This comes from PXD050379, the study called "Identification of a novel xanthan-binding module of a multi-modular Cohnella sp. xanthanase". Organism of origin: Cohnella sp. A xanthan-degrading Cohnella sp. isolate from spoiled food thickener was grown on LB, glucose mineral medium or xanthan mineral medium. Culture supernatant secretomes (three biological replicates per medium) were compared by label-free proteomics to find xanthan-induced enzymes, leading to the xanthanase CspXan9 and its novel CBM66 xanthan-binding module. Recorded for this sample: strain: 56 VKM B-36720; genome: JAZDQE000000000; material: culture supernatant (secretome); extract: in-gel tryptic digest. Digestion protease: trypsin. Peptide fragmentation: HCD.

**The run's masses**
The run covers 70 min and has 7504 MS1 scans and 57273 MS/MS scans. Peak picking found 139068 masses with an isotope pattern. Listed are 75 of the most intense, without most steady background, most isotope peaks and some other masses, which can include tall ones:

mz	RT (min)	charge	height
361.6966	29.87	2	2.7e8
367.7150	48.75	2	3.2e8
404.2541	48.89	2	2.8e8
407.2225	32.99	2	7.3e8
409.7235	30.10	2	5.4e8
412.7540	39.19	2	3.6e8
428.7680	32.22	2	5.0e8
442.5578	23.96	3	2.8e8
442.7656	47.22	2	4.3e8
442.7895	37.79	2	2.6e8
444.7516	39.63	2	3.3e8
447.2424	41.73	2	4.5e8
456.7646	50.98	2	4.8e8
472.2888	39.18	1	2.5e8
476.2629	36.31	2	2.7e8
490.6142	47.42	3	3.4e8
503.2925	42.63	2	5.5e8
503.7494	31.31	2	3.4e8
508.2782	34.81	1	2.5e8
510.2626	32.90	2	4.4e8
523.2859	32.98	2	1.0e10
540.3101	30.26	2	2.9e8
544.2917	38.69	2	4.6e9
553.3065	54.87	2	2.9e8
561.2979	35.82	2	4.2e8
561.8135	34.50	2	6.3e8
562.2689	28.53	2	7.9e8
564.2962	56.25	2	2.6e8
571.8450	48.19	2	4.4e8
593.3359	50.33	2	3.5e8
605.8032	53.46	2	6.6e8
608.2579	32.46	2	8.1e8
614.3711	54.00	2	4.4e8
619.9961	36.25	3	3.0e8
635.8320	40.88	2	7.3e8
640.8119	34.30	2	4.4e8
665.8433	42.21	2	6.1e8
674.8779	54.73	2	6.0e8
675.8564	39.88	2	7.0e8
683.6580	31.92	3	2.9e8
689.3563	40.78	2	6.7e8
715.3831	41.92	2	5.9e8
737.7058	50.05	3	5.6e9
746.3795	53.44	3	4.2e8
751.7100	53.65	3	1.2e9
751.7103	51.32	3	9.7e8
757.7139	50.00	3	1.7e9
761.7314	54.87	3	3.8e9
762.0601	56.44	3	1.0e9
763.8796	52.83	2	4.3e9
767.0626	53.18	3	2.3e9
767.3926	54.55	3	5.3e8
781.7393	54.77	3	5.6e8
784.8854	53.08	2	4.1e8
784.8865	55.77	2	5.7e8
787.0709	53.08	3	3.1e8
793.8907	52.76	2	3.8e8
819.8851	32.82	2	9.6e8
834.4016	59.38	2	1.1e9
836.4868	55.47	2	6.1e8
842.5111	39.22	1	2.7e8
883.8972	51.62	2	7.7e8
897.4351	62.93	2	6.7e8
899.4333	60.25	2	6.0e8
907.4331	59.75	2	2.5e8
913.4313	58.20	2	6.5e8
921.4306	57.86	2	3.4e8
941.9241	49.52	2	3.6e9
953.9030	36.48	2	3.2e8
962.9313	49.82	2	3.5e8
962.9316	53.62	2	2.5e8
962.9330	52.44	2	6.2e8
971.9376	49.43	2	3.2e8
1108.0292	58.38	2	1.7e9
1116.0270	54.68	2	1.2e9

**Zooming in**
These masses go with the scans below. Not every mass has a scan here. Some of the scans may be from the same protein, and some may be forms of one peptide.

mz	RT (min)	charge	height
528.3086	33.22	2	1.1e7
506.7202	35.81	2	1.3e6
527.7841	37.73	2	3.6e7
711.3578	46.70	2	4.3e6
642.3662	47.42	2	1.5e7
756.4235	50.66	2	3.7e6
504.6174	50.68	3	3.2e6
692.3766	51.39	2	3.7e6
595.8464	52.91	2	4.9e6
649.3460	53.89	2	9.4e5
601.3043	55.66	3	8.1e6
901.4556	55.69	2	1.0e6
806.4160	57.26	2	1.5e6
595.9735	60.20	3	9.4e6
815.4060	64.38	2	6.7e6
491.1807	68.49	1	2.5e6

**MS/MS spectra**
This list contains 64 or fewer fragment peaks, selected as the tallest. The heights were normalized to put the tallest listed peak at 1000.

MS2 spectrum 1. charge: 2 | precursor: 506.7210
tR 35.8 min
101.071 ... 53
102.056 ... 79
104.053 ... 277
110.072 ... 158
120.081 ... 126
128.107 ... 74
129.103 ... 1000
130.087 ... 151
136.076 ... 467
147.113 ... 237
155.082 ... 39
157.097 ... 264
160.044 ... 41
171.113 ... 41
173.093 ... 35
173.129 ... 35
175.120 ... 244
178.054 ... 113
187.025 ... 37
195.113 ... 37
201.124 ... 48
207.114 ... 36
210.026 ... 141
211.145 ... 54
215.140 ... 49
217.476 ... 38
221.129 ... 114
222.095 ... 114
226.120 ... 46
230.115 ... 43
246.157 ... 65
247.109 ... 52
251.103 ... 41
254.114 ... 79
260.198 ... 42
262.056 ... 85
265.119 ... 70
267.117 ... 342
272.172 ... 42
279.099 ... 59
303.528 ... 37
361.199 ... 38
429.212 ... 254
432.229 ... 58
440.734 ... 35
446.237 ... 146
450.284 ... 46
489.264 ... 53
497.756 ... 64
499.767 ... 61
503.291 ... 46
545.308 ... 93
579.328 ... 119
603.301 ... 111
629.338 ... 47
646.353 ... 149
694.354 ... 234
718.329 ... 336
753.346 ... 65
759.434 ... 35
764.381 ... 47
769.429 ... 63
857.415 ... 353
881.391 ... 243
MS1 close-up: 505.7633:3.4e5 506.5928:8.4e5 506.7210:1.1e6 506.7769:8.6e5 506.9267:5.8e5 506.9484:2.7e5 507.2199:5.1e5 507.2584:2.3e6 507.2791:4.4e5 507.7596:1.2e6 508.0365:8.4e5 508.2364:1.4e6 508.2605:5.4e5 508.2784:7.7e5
Call: MYDNQWR, confident, 99%
Source protein: Spore coat associated protein CotJA (KB449_07480, A0ABT6TEQ6, Cohnella hashimotonis)
Peak assignments: Q immonium 101.07; M immonium 104.05; Y immonium 136.08; y_1 175.12; a_2 267.12; y_2 361.20; y_4 603.30; y_5 718.33; y_6 881.39

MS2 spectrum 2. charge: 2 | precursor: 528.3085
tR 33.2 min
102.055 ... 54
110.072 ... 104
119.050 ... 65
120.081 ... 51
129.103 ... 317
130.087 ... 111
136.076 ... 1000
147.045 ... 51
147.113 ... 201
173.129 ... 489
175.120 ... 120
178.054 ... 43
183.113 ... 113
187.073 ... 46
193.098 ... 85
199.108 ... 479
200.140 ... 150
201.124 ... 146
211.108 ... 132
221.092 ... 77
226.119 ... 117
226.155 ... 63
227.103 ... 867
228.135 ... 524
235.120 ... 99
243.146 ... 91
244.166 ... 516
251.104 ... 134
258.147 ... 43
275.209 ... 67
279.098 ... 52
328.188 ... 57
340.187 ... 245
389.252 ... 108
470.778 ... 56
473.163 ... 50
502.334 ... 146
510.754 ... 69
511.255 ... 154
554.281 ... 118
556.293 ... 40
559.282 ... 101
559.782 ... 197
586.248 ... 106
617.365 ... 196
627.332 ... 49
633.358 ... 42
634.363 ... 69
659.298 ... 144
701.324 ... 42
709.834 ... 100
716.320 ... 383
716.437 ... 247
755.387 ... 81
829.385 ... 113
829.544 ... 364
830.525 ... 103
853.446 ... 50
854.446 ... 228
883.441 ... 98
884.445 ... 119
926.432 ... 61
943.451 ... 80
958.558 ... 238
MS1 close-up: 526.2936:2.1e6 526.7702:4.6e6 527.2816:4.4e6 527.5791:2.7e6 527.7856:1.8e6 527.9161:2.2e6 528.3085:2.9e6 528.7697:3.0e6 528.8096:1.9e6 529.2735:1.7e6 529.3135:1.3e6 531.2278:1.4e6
Call: PELVDINKK, confident, 99%
Source protein: Putative aldouronate transport system substrate-binding protein (DFP98_115177, A0A3D9JN80, Cohnella phaseoli)
Peak assignments: E immonium 102.06; y_1-H2O 129.10; y_1-NH3 130.09; y_1 147.11; a_2 199.11; b_2 227.10; y_2 275.21; int(LVD) 328.19; b_3 340.19; y_3 389.25; y_8-H2O++ 470.78; y_4 502.33; b_5 554.28; y_5 617.37; y_6 716.44; y_8 958.56

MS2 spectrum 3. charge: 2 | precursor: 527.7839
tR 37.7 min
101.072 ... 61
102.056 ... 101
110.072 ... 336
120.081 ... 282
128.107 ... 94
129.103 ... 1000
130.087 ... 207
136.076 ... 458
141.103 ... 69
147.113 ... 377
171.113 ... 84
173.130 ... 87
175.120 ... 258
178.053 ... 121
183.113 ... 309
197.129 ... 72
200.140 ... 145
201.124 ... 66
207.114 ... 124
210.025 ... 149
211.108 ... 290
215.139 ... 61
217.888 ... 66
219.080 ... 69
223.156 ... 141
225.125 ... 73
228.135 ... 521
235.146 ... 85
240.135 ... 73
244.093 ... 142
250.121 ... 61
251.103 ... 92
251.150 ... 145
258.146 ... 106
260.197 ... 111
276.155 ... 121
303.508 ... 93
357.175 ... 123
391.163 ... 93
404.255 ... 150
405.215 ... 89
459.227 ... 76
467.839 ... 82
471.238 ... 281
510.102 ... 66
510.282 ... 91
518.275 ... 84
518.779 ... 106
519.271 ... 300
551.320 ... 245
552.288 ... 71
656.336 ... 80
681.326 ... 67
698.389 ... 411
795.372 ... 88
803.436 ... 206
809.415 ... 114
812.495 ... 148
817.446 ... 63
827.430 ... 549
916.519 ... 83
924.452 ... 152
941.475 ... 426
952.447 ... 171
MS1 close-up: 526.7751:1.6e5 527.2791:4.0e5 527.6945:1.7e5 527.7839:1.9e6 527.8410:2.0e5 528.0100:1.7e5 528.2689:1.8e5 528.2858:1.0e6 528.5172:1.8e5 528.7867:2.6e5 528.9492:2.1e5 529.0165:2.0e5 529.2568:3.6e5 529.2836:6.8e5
Call: LNEFFKEK, confident, 99%
Source protein: Putative aldouronate transport system substrate-binding protein (DFP98_115177, A0A3D9JN80, Cohnella phaseoli)
Peak assignments: E immonium 102.06; F immonium 120.08; y_1-H2O 129.10; y_1-NH3 130.09; y_1 147.11; a_2 200.14; b_2-NH3 211.11; b_2 228.14; int(NE) 244.09; y_2-H2O 258.15; y_2 276.16; b_3 357.18; int(NEF) 391.16; y_3 404.26; y_6-H2O++ 405.22; y_7++ 471.24; precursor-H2O++ 518.78; precursor-NH3++ 519.27; y_4 551.32; y_5 698.39; y_6-H2O 809.42; y_6 827.43; y_7-NH3 924.45; y_7 941.48

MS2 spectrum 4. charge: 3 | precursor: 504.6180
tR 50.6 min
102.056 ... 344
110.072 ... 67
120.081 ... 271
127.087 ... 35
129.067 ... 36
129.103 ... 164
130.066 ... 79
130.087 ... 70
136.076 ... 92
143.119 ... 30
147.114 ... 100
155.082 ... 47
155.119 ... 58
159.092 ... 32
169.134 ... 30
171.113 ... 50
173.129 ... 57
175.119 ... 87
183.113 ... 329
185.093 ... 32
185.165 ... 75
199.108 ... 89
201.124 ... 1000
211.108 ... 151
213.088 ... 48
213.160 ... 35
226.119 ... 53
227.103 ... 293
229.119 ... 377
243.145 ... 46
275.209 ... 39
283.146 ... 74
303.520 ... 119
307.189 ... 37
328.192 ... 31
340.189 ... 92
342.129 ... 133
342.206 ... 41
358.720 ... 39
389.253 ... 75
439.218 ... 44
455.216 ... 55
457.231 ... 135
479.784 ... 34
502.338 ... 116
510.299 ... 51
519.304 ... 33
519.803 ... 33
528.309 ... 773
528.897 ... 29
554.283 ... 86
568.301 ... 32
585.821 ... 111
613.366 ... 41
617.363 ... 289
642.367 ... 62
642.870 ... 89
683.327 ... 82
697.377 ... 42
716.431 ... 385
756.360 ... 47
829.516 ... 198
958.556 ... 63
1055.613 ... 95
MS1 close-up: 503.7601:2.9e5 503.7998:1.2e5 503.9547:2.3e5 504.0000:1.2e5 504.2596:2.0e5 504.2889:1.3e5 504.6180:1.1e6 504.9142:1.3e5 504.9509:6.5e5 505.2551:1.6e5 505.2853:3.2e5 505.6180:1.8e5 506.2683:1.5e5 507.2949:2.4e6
Compared with scan 2, this peptide measures about 456.23 Da heavier. Recurring here: that scan's y_1, y_2, y_3, y_4, y_5, y_6 and y_8. Shifted by that mass: that scan's b_2 to 683.33 (b_6 here).
Call: [Formyl]-TVLDPELVDINKK, probable, 85%
Source protein: Putative aldouronate transport system substrate-binding protein (DFP98_115177, A0A3D9JN80, Cohnella phaseoli)
Peak assignments: a_1 102.06; y_1-H2O 129.10; y_1-NH3 130.09; y_1 147.11; int(DP-CO) 185.09; int(VL-CO) 185.17; int(PE-CO) 199.11; a_2 201.12; b_2-H2O 211.11; int(DP) 213.09; int(VL) 213.16; int(PE) 227.10; b_2 229.12; int(NK) 243.15; y_2 275.21; int(PEL) 340.19; int(DPE) 342.13; b_3 342.21; y_6++ 358.72; y_3 389.25; b_4-H2O 439.22; int(LDPE) 455.22; b_4 457.23; y_8++ 479.78; y_4 502.34; y_9-H2O++ 519.30; y_9-NH3++ 519.80; y_9++ 528.31; b_5 554.28; y_10++ 585.82; y_5 617.36; y_11++ 642.37; y_11++ 13C 642.87; b_6 683.33; y_6 716.43; y_7 829.52; y_8 958.56; y_9 1055.61

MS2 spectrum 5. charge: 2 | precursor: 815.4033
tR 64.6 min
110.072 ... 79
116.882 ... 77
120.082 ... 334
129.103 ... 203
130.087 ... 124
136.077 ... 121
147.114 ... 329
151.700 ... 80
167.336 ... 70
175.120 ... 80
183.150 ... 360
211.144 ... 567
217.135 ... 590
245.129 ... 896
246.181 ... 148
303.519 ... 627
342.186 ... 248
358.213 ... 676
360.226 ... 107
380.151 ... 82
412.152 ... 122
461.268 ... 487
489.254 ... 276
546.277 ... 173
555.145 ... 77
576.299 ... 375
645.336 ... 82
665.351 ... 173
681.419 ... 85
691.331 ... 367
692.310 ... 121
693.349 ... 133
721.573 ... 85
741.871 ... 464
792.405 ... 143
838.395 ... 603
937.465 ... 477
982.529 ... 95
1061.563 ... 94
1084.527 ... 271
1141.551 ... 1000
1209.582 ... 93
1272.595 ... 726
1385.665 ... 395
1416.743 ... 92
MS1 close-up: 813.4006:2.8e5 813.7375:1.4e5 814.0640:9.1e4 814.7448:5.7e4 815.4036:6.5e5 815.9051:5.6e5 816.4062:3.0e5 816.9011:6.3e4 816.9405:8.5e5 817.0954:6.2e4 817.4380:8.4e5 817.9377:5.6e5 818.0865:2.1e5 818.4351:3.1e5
Call: FPLMGFVFDDTNVK, confident, 99%
Source protein: Putative aldouronate transport system substrate-binding protein (DFP98_115177, A0A3D9JN80, Cohnella phaseoli)
Peak assignments: F immonium 120.08; y_1-H2O 129.10; y_1-NH3 130.09; y_1 147.11; int(PL-CO) 183.15; int(PL) 211.14; a_2 217.14; b_2 245.13; y_2 246.18; int(PLM) 342.19; b_3 358.21; y_3 360.23; y_4 461.27; b_4 489.25; b_5 546.28; y_5 576.30; a_6 665.35; y_6 691.33; b_6 693.35; y_13++ 741.87; b_7 792.41; y_7 838.40; y_8 937.47; y_9 1084.53; y_10 1141.55; y_11 1272.60; y_12 1385.67

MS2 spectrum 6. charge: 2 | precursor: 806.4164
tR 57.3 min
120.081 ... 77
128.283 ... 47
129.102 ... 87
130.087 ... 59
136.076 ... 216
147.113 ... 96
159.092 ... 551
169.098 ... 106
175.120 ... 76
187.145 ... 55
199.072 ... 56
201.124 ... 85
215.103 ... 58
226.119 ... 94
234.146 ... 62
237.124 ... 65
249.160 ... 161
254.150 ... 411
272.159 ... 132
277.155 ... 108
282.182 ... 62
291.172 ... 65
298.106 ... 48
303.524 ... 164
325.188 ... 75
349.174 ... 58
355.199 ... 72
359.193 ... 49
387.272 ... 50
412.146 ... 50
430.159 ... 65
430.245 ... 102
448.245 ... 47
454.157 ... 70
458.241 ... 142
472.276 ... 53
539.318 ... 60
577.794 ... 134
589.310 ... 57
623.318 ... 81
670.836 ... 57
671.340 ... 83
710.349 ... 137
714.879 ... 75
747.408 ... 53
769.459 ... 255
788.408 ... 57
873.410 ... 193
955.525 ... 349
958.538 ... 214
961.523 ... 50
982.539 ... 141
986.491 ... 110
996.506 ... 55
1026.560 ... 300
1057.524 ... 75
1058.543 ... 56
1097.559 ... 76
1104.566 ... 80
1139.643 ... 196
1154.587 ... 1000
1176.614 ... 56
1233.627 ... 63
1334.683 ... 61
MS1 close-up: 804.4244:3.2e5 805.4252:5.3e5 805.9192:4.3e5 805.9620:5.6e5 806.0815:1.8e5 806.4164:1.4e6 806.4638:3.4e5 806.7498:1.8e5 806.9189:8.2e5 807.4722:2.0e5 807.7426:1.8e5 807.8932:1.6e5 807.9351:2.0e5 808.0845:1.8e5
Call: GTLWPALYSPYTSR, confident, 99%
Source protein: Spore coat associated protein CotJA (KB449_07480, A0ABT6TEQ6, Cohnella hashimotonis)
Peak assignments: Y immonium 136.08; W immonium 159.09; int(PA) 169.10; y_1 175.12; int(LY-CO) 249.16; b_3-H2O 254.15; b_3 272.16; int(LY) 277.16; int(PAL) 282.18; a_4 430.25; b_4 458.24; y_10++ 577.79; y_5 623.32; y_11++ 670.84; y_11++ 13C 671.34; y_6 710.35; y_7 873.41; y_8 986.49; y_9 1057.52; y_10 1154.59

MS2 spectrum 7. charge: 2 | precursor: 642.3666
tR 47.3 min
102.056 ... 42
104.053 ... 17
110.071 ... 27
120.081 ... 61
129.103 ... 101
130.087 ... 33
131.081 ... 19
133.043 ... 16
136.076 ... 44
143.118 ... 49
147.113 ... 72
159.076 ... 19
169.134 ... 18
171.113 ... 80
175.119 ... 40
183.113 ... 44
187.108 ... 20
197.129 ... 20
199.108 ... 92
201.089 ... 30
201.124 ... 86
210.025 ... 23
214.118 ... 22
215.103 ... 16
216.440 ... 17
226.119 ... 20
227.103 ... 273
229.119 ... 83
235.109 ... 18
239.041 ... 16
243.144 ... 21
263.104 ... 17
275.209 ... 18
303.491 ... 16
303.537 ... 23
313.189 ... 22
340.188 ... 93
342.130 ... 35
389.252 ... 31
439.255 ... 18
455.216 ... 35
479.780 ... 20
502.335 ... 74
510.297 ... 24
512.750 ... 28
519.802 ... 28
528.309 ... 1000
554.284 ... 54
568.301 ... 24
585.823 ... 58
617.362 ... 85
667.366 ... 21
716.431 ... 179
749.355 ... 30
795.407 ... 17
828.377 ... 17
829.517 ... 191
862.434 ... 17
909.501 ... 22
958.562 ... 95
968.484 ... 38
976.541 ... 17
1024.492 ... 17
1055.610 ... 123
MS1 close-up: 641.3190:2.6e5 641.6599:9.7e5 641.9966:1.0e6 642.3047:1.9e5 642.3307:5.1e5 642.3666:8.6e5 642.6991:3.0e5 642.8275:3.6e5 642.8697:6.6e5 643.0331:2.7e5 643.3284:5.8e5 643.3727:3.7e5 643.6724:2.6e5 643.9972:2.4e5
Relative to scan 2, this peptide measures about 228.12 Da heavier. The peaks in common include that scan's y_1, y_2, y_3, y_4, y_5, y_6 and y_8. Shifted by that mass: scan 2's b_2 to 455.22 (b_4 here), b_3 to 568.30 (b_5 here).
Call: LDPELVDINKK, confident, 99%
Source protein: Putative aldouronate transport system substrate-binding protein (DFP98_115177, A0A3D9JN80, Cohnella phaseoli)
Peak assignments: E immonium 102.06; y_1-H2O 129.10; y_1-NH3 130.09; y_1 147.11; int(VD-CO) 187.11; int(PE-CO) 199.11; a_2 201.12; int(VD) 215.10; int(PE) 227.10; b_2 229.12; int(NK) 243.14; y_2 275.21; int(PEL) 340.19; int(DPE) 342.13; y_3 389.25; int(PELV) 439.26; b_4 455.22; y_8++ 479.78; y_4 502.34; y_9++ 528.31; int(PELVD) 554.28; b_5 568.30; y_10++ 585.82; y_5 617.36; b_6 667.37; y_6 716.43; y_7 829.52; y_8 958.56; y_9 1055.61

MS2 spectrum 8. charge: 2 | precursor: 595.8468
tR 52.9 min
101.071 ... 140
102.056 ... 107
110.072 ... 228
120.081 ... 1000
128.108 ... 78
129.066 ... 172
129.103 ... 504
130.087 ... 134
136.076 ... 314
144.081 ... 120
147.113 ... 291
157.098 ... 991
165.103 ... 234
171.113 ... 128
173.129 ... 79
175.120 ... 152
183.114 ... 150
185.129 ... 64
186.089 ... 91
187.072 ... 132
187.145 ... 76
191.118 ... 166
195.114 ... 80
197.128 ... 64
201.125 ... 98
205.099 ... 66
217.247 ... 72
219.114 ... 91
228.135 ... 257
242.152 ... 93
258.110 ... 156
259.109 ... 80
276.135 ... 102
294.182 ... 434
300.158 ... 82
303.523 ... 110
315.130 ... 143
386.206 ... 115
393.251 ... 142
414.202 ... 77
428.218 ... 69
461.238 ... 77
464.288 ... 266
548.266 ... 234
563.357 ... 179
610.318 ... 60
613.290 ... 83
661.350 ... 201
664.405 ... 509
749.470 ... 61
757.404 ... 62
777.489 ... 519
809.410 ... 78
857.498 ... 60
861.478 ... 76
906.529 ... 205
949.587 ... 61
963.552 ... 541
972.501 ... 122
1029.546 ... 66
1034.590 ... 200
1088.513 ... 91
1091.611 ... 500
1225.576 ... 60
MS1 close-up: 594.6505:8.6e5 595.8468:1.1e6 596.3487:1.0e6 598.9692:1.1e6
Call: VGAEGLTVAVFK, probable, 90%; VGAGELTVAVFK, unlikely, 10%
These differ by one swap of neighbours.
Source protein: Thioredoxin family protein (KB449_04785, A0ABT6TBQ5, Cohnella hashimotonis)
Peak assignments under the best match: int(GA-CO) 101.07; E immonium 102.06; F immonium 120.08; int(GA) 129.07; a_2 129.10; y_1-NH3 130.09; y_1 147.11; b_2 157.10; int(GL) 171.11; int(TV-CO) 173.13; int(TV-H2O) 183.11; int(EG) 187.07; int(TV) 201.13; b_3 228.14; int(GAE) 258.11; y_2 294.18; int(EGL) 300.16; int(GAEG) 315.13; a_5 386.21; y_3 393.25; b_5 414.20; y_4 464.29; y_5 563.36; b_7-H2O 610.32; y_6 664.41; y_7 777.49; y_9 963.55; y_10 1034.59; y_11 1091.61

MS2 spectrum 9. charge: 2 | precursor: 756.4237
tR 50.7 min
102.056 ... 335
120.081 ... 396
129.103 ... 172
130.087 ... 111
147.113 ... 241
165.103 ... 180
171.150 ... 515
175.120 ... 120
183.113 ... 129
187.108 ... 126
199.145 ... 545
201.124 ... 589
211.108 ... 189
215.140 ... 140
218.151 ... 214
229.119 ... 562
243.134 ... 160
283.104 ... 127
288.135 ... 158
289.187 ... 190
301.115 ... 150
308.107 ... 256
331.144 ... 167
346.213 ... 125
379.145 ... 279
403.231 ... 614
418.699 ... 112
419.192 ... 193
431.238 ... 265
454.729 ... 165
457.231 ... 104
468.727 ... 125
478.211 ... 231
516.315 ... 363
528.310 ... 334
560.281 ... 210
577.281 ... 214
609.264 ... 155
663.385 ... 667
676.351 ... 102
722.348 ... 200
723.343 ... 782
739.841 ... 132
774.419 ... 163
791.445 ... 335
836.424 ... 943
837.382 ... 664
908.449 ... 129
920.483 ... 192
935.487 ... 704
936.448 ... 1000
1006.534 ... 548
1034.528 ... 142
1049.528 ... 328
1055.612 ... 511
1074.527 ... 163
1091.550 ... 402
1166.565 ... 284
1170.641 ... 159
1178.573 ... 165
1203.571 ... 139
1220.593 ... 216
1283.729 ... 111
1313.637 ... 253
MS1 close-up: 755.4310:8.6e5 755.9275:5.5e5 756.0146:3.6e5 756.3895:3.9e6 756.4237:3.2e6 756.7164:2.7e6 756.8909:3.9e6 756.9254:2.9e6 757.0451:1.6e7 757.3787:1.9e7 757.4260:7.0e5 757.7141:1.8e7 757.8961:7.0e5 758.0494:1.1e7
Call: [Formyl]-TVLDPELVDINKK, unlikely, 30%
Source protein: Putative aldouronate transport system substrate-binding protein (DFP98_115177, A0A3D9JN80, Cohnella phaseoli), if the peptide is right
Peak assignments: a_1 102.06; y_1-H2O 129.10; y_1-NH3 130.09; y_1 147.11; a_2 201.12; b_2-H2O 211.11; b_2 229.12; b_4 457.23; y_9++ 528.31; y_9 1055.61; y_10 1170.64; y_11 1283.73

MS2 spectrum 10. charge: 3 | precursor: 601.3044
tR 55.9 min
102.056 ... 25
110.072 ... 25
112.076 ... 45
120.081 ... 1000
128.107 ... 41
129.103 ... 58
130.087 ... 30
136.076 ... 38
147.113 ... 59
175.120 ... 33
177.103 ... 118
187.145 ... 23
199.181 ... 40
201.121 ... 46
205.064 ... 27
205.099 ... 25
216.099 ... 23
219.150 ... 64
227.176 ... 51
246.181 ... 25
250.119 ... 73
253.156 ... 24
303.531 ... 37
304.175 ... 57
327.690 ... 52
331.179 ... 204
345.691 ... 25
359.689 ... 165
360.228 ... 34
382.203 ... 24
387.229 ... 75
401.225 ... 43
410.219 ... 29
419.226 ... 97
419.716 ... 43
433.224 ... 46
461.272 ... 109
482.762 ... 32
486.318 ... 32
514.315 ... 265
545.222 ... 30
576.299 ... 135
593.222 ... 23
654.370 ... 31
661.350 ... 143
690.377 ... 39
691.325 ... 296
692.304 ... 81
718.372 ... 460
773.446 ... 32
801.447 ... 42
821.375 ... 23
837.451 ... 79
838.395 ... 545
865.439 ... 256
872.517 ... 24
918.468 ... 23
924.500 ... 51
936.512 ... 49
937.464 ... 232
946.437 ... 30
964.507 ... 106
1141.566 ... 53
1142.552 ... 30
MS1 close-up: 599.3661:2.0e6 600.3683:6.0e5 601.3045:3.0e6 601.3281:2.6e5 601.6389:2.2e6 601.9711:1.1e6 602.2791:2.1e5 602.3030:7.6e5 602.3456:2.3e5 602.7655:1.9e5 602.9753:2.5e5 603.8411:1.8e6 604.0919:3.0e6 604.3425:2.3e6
Against scan 5, the neutral mass is about 172.10 Da heavier. Shared peaks include that scan's y_1, y_2, y_3, y_4, y_5, y_6, y_7 and y_8. Moved by the same mass: scan 5's b_4 to 661.35 (b_5 here), b_5 to 718.37 (b_6 here), b_6 to 865.44 (b_7 here), b_7 to 964.51 (b_8 here).
Call: RFPLM[Oxidation]GFVFDDTNVK, confident, 99%
Source protein: Putative aldouronate transport system substrate-binding protein (DFP98_115177, A0A3D9JN80, Cohnella phaseoli)
Peak assignments: F immonium 120.08; y_1-H2O 129.10; y_1-NH3 130.09; y_1 147.11; int(GF-CO) 177.10; b_3++ 201.12; int(M[Oxidation]G) 205.06; int(GF) 205.10; int(TN) 216.10; y_2 246.18; b_2 304.18; b_5++ 331.18; b_6++ 359.69; y_3 360.23; b_7++ 433.22; y_4 461.27; b_8++ 482.76; a_4 486.32; b_4 514.32; y_5 576.30; b_6-CH4SO 654.37; b_5 661.35; a_6 690.38; y_6 691.33; b_6 718.37; b_7-CH4SO 801.45; y_7-NH3 821.38; y_7 838.40; b_7 865.44; a_8 936.51; y_8 937.46; b_8 964.51

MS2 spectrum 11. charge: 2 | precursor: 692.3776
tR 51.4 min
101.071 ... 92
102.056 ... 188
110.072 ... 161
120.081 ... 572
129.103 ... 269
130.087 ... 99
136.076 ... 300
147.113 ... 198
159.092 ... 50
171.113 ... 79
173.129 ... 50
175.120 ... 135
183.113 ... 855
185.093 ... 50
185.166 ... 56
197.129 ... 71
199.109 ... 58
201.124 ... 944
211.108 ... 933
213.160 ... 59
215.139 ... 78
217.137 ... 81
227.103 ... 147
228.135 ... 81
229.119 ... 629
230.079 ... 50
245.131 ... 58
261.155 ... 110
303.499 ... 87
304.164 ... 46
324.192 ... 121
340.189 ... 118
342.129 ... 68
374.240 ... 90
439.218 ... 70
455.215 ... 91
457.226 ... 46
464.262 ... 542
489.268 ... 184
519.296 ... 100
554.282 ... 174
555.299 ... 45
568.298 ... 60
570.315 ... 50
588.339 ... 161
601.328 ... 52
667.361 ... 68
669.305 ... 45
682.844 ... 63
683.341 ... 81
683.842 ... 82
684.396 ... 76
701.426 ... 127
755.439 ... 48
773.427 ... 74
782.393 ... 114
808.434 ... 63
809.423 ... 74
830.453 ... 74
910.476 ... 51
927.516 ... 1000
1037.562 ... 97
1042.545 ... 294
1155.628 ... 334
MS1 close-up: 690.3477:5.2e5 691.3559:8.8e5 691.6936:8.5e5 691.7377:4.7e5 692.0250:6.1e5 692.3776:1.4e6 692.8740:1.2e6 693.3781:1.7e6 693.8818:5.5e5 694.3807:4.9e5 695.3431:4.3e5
Relative to scan 4, this peptide measures about 128.09 Da lighter. Shared peaks include scan 4's b_2, b_4, b_5 and y_1. Shifted by that mass: scan 4's y_3 to 261.16 (y_2 here), y_4 to 374.24 (y_3 here), y_5 to 489.27 (y_4 here), y_6 to 588.34 (y_5 here), y_7 to 701.43 (y_6 here).
Call: [Formyl]-TVLDPELVDINK, possible, 60%
Source protein: Putative aldouronate transport system substrate-binding protein (DFP98_115177, A0A3D9JN80, Cohnella phaseoli), if the peptide is right
Peak assignments: a_1 102.06; y_1-H2O 129.10; y_1-NH3 130.09; y_1 147.11; int(VL-CO) 185.17; int(PE-CO) 199.11; a_2 201.12; b_2-H2O 211.11; int(VL) 213.16; int(PE) 227.10; int(IN) 228.14; b_2 229.12; y_2 261.16; b_3-H2O 324.19; int(PEL) 340.19; int(DPE) 342.13; y_3 374.24; b_4-H2O 439.22; int(LDPE) 455.22; b_4 457.23; y_8++ 464.26; y_4 489.27; b_5 554.28; y_5 588.34; y_6-NH3 684.40; y_6 701.43; y_8 927.52; y_9 1042.55; y_10 1155.63

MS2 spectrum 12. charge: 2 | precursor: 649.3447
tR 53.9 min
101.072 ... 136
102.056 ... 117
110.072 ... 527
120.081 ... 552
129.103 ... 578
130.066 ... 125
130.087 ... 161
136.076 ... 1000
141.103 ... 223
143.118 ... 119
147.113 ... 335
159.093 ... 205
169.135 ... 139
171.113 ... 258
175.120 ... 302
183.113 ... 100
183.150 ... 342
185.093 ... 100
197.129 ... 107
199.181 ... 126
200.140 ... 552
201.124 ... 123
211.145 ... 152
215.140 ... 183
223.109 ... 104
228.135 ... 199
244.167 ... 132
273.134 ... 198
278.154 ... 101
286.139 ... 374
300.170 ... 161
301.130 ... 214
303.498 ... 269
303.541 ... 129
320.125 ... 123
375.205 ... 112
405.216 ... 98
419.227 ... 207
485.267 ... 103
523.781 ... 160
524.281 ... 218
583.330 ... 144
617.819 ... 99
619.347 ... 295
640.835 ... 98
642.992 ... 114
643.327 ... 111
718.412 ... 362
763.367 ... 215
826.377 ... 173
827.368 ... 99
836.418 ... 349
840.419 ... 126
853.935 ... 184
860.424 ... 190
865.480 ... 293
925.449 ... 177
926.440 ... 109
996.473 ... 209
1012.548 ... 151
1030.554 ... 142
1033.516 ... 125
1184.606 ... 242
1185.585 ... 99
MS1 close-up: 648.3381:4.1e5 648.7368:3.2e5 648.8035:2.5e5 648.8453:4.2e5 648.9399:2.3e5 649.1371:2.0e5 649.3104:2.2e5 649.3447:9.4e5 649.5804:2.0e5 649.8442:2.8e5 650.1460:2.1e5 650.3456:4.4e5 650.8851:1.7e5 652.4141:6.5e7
Call: VGEFFVTVTGNK, confident, 99%
Source protein: Adenosylhomocysteinase (ahcY, A0ABT6TKW8, Cohnella hashimotonis)
Peak assignments: E immonium 102.06; F immonium 120.08; a_2 129.10; y_1-NH3 130.09; y_1 147.11; b_3 286.14; y_3-H2O 300.17; y_4 419.23; y_6 619.35; precursor-NH3++ 640.84; y_7 718.41; y_8 865.48; y_9 1012.55

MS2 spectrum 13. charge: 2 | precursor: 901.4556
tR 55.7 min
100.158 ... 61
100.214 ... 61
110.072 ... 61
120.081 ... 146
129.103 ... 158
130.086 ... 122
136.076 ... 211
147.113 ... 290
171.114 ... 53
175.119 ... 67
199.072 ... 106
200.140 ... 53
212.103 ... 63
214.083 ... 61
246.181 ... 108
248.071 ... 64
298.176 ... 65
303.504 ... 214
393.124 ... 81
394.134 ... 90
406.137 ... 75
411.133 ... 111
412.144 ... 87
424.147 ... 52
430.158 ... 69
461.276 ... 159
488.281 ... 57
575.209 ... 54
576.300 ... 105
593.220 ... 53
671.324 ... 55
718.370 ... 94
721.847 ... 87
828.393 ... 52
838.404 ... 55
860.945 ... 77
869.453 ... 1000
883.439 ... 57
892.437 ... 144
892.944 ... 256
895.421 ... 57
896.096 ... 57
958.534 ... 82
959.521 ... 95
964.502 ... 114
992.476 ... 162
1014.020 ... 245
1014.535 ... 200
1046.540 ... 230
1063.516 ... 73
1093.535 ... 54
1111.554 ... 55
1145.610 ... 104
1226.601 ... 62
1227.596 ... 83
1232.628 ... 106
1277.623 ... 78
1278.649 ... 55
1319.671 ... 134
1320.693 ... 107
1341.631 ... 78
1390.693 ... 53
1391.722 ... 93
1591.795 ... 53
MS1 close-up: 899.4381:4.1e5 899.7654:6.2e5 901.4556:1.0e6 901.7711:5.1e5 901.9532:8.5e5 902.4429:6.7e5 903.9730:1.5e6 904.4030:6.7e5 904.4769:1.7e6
Same neutral mass as scan 10, in a different charge state and at about the same time. Recurring here: that scan's b_6, b_8, y_1, y_2, y_4, y_5 and y_7.
Call: RFPLM[Oxidation]GFVFDDTNVK, probable, 95%
Source protein: Putative aldouronate transport system substrate-binding protein (DFP98_115177, A0A3D9JN80, Cohnella phaseoli)
Peak assignments: F immonium 120.08; y_1-H2O 129.10; y_1-NH3 130.09; y_1 147.11; y_2 246.18; y_4 461.28; y_5 576.30; b_11++ 671.32; b_6 718.37; b_12++ 721.85; b_14++ 828.39; y_7 838.40; precursor-CH4SO++ 869.45; precursor-H2O++ 892.44; precursor-NH3++ 892.94; b_8 964.50; b_9 1111.55; b_10 1226.60; b_10 13C 1227.60; b_11 1341.63; b_14-CH4SO 1591.80

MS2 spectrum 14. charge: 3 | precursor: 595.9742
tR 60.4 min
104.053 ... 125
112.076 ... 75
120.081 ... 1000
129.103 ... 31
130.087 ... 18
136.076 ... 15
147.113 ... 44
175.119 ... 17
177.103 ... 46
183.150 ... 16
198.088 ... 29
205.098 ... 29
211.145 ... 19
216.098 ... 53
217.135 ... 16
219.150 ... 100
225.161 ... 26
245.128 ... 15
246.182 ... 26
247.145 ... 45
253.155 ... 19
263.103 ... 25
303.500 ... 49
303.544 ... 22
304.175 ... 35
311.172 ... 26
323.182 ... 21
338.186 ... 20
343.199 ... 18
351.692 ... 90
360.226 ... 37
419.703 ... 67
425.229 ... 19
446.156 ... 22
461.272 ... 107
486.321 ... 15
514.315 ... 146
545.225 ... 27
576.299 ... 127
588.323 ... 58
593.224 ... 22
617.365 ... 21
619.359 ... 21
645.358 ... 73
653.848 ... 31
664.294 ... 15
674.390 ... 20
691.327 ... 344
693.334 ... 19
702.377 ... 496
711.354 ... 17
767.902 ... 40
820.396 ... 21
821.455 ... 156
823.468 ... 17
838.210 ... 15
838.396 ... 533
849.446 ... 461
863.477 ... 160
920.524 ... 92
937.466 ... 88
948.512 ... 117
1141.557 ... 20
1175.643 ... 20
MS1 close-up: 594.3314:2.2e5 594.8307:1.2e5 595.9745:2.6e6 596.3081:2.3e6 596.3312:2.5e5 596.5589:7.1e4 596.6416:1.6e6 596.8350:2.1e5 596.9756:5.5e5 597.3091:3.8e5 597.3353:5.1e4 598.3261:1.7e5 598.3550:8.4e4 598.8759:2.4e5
Relative to scan 10, this peptide measures about 15.99 Da lighter. The peaks in common include scan 10's y_1, y_2, y_3, y_4, y_5, y_6, y_7 and y_8. Moved by the same mass, divided by the ion's charge: that scan's b_5 to 645.36, b_5++ to 323.18, b_6 to 702.38, b_6++ to 351.69, b_7 to 849.45.
Call: RFPLMGFVFDDTNVK, confident, 99%
Source protein: Putative aldouronate transport system substrate-binding protein (DFP98_115177, A0A3D9JN80, Cohnella phaseoli)
Peak assignments: M immonium 104.05; F immonium 120.08; y_1-H2O 129.10; y_1-NH3 130.09; y_1 147.11; int(GF-CO) 177.10; int(PL-CO) 183.15; int(TN-H2O) 198.09; int(GF) 205.10; int(PL) 211.15; int(TN) 216.10; int(FP-CO) 217.14; int(FV-CO) 219.15; int(FP) 245.13; y_2 246.18; int(FV) 247.15; int(FD) 263.10; b_2 304.18; b_5++ 323.18; y_3-NH3 343.20; b_6++ 351.69; y_3 360.23; y_7++ 419.70; b_7++ 425.23; int(DDTN) 446.16; y_4 461.27; a_4 486.32; b_4 514.32; y_5 576.30; b_5 645.36; y_6 691.33; b_6 702.38; b_14++ 820.40; a_7 821.46; y_7 838.40; b_7 849.45; a_8 920.52; y_8 937.47; b_8 948.51; y_10 1141.56

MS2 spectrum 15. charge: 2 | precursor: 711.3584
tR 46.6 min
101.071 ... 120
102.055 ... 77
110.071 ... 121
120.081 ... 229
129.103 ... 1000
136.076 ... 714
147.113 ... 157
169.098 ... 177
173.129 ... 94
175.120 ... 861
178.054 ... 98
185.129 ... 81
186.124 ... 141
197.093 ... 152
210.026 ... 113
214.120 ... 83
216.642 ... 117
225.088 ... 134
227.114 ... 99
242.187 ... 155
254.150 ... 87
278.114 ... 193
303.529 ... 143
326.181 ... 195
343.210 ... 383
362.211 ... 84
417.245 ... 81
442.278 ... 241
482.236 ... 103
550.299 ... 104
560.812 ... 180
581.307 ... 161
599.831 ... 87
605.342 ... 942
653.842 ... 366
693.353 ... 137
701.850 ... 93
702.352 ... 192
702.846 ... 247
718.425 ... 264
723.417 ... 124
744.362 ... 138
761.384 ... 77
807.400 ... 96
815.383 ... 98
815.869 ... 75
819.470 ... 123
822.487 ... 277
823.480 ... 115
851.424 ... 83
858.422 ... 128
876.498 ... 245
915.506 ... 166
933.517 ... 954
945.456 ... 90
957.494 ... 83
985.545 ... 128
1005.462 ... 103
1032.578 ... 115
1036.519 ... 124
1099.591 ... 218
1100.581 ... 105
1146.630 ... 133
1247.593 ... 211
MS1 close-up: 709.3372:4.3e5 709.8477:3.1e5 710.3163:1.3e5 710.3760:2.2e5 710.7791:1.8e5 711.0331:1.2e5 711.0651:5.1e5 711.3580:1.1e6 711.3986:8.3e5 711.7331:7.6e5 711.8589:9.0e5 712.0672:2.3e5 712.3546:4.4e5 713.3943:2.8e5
Call: SREEIEQFLDR, likely, 75%; DADRLSFAEIER, unlikely, 10%
More than one sequence is compatible with the scan.
Source protein: Thioredoxin family protein (KB449_04785, A0ABT6TBQ5, Cohnella hashimotonis), if the peptide is right
Peak assignments under the best match: Q immonium 101.07; E immonium 102.06; F immonium 120.08; y_1 175.12; b_2-NH3 227.11; y_4 550.30; precursor-H2O++ 702.35; precursor-NH3++ 702.85; b_6 744.36; y_6 807.40; b_10 1247.59

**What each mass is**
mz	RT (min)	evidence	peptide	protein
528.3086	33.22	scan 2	PELVDINKK	Putative aldouronate transport system substrate-binding protein (A0A3D9JN80)
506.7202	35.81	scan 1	MYDNQWR	Spore coat associated protein CotJA (A0ABT6TEQ6)
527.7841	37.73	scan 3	LNEFFKEK	Putative aldouronate transport system substrate-binding protein (A0A3D9JN80)
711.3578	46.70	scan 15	SREEIEQFLDR (uncertain)	Thioredoxin family protein (A0ABT6TBQ5), if the peptide is right
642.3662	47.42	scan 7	LDPELVDINKK	Putative aldouronate transport system substrate-binding protein (A0A3D9JN80)
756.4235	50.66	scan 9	[Formyl]-TVLDPELVDINKK (only a guess)	Putative aldouronate transport system substrate-binding protein (A0A3D9JN80), if the peptide is right
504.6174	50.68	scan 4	[Formyl]-TVLDPELVDINKK	Putative aldouronate transport system substrate-binding protein (A0A3D9JN80)
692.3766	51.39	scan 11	[Formyl]-TVLDPELVDINK (uncertain)	Putative aldouronate transport system substrate-binding protein (A0A3D9JN80), if the peptide is right
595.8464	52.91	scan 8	VGAEGLTVAVFK	Thioredoxin family protein (A0ABT6TBQ5)
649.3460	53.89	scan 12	VGEFFVTVTGNK	ahcY
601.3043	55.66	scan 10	RFPLM[Oxidation]GFVFDDTNVK	Putative aldouronate transport system substrate-binding protein (A0A3D9JN80)
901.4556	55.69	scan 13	RFPLM[Oxidation]GFVFDDTNVK	Putative aldouronate transport system substrate-binding protein (A0A3D9JN80)
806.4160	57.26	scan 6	GTLWPALYSPYTSR	Spore coat associated protein CotJA (A0ABT6TEQ6)
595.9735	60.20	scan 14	RFPLMGFVFDDTNVK	Putative aldouronate transport system substrate-binding protein (A0A3D9JN80)
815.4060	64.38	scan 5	FPLMGFVFDDTNVK	Putative aldouronate transport system substrate-binding protein (A0A3D9JN80)
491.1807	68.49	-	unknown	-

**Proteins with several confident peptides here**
- Scans 1 and 6: 2 peptides of Spore coat associated protein CotJA (KB449_07480, A0ABT6TEQ6, Cohnella hashimotonis). These scans cover residues 1-7 and 54-67 of its 73 residues.
- Scans 2, 3, 4, 5, 7, 10, 13 and 14: 6 peptides of Putative aldouronate transport system substrate-binding protein (DFP98_115177, A0A3D9JN80, Cohnella phaseoli). These scans cover residues 85-92, 277-289 and 460-474 of its 533 residues. Scans 9 and 11 may belong here too.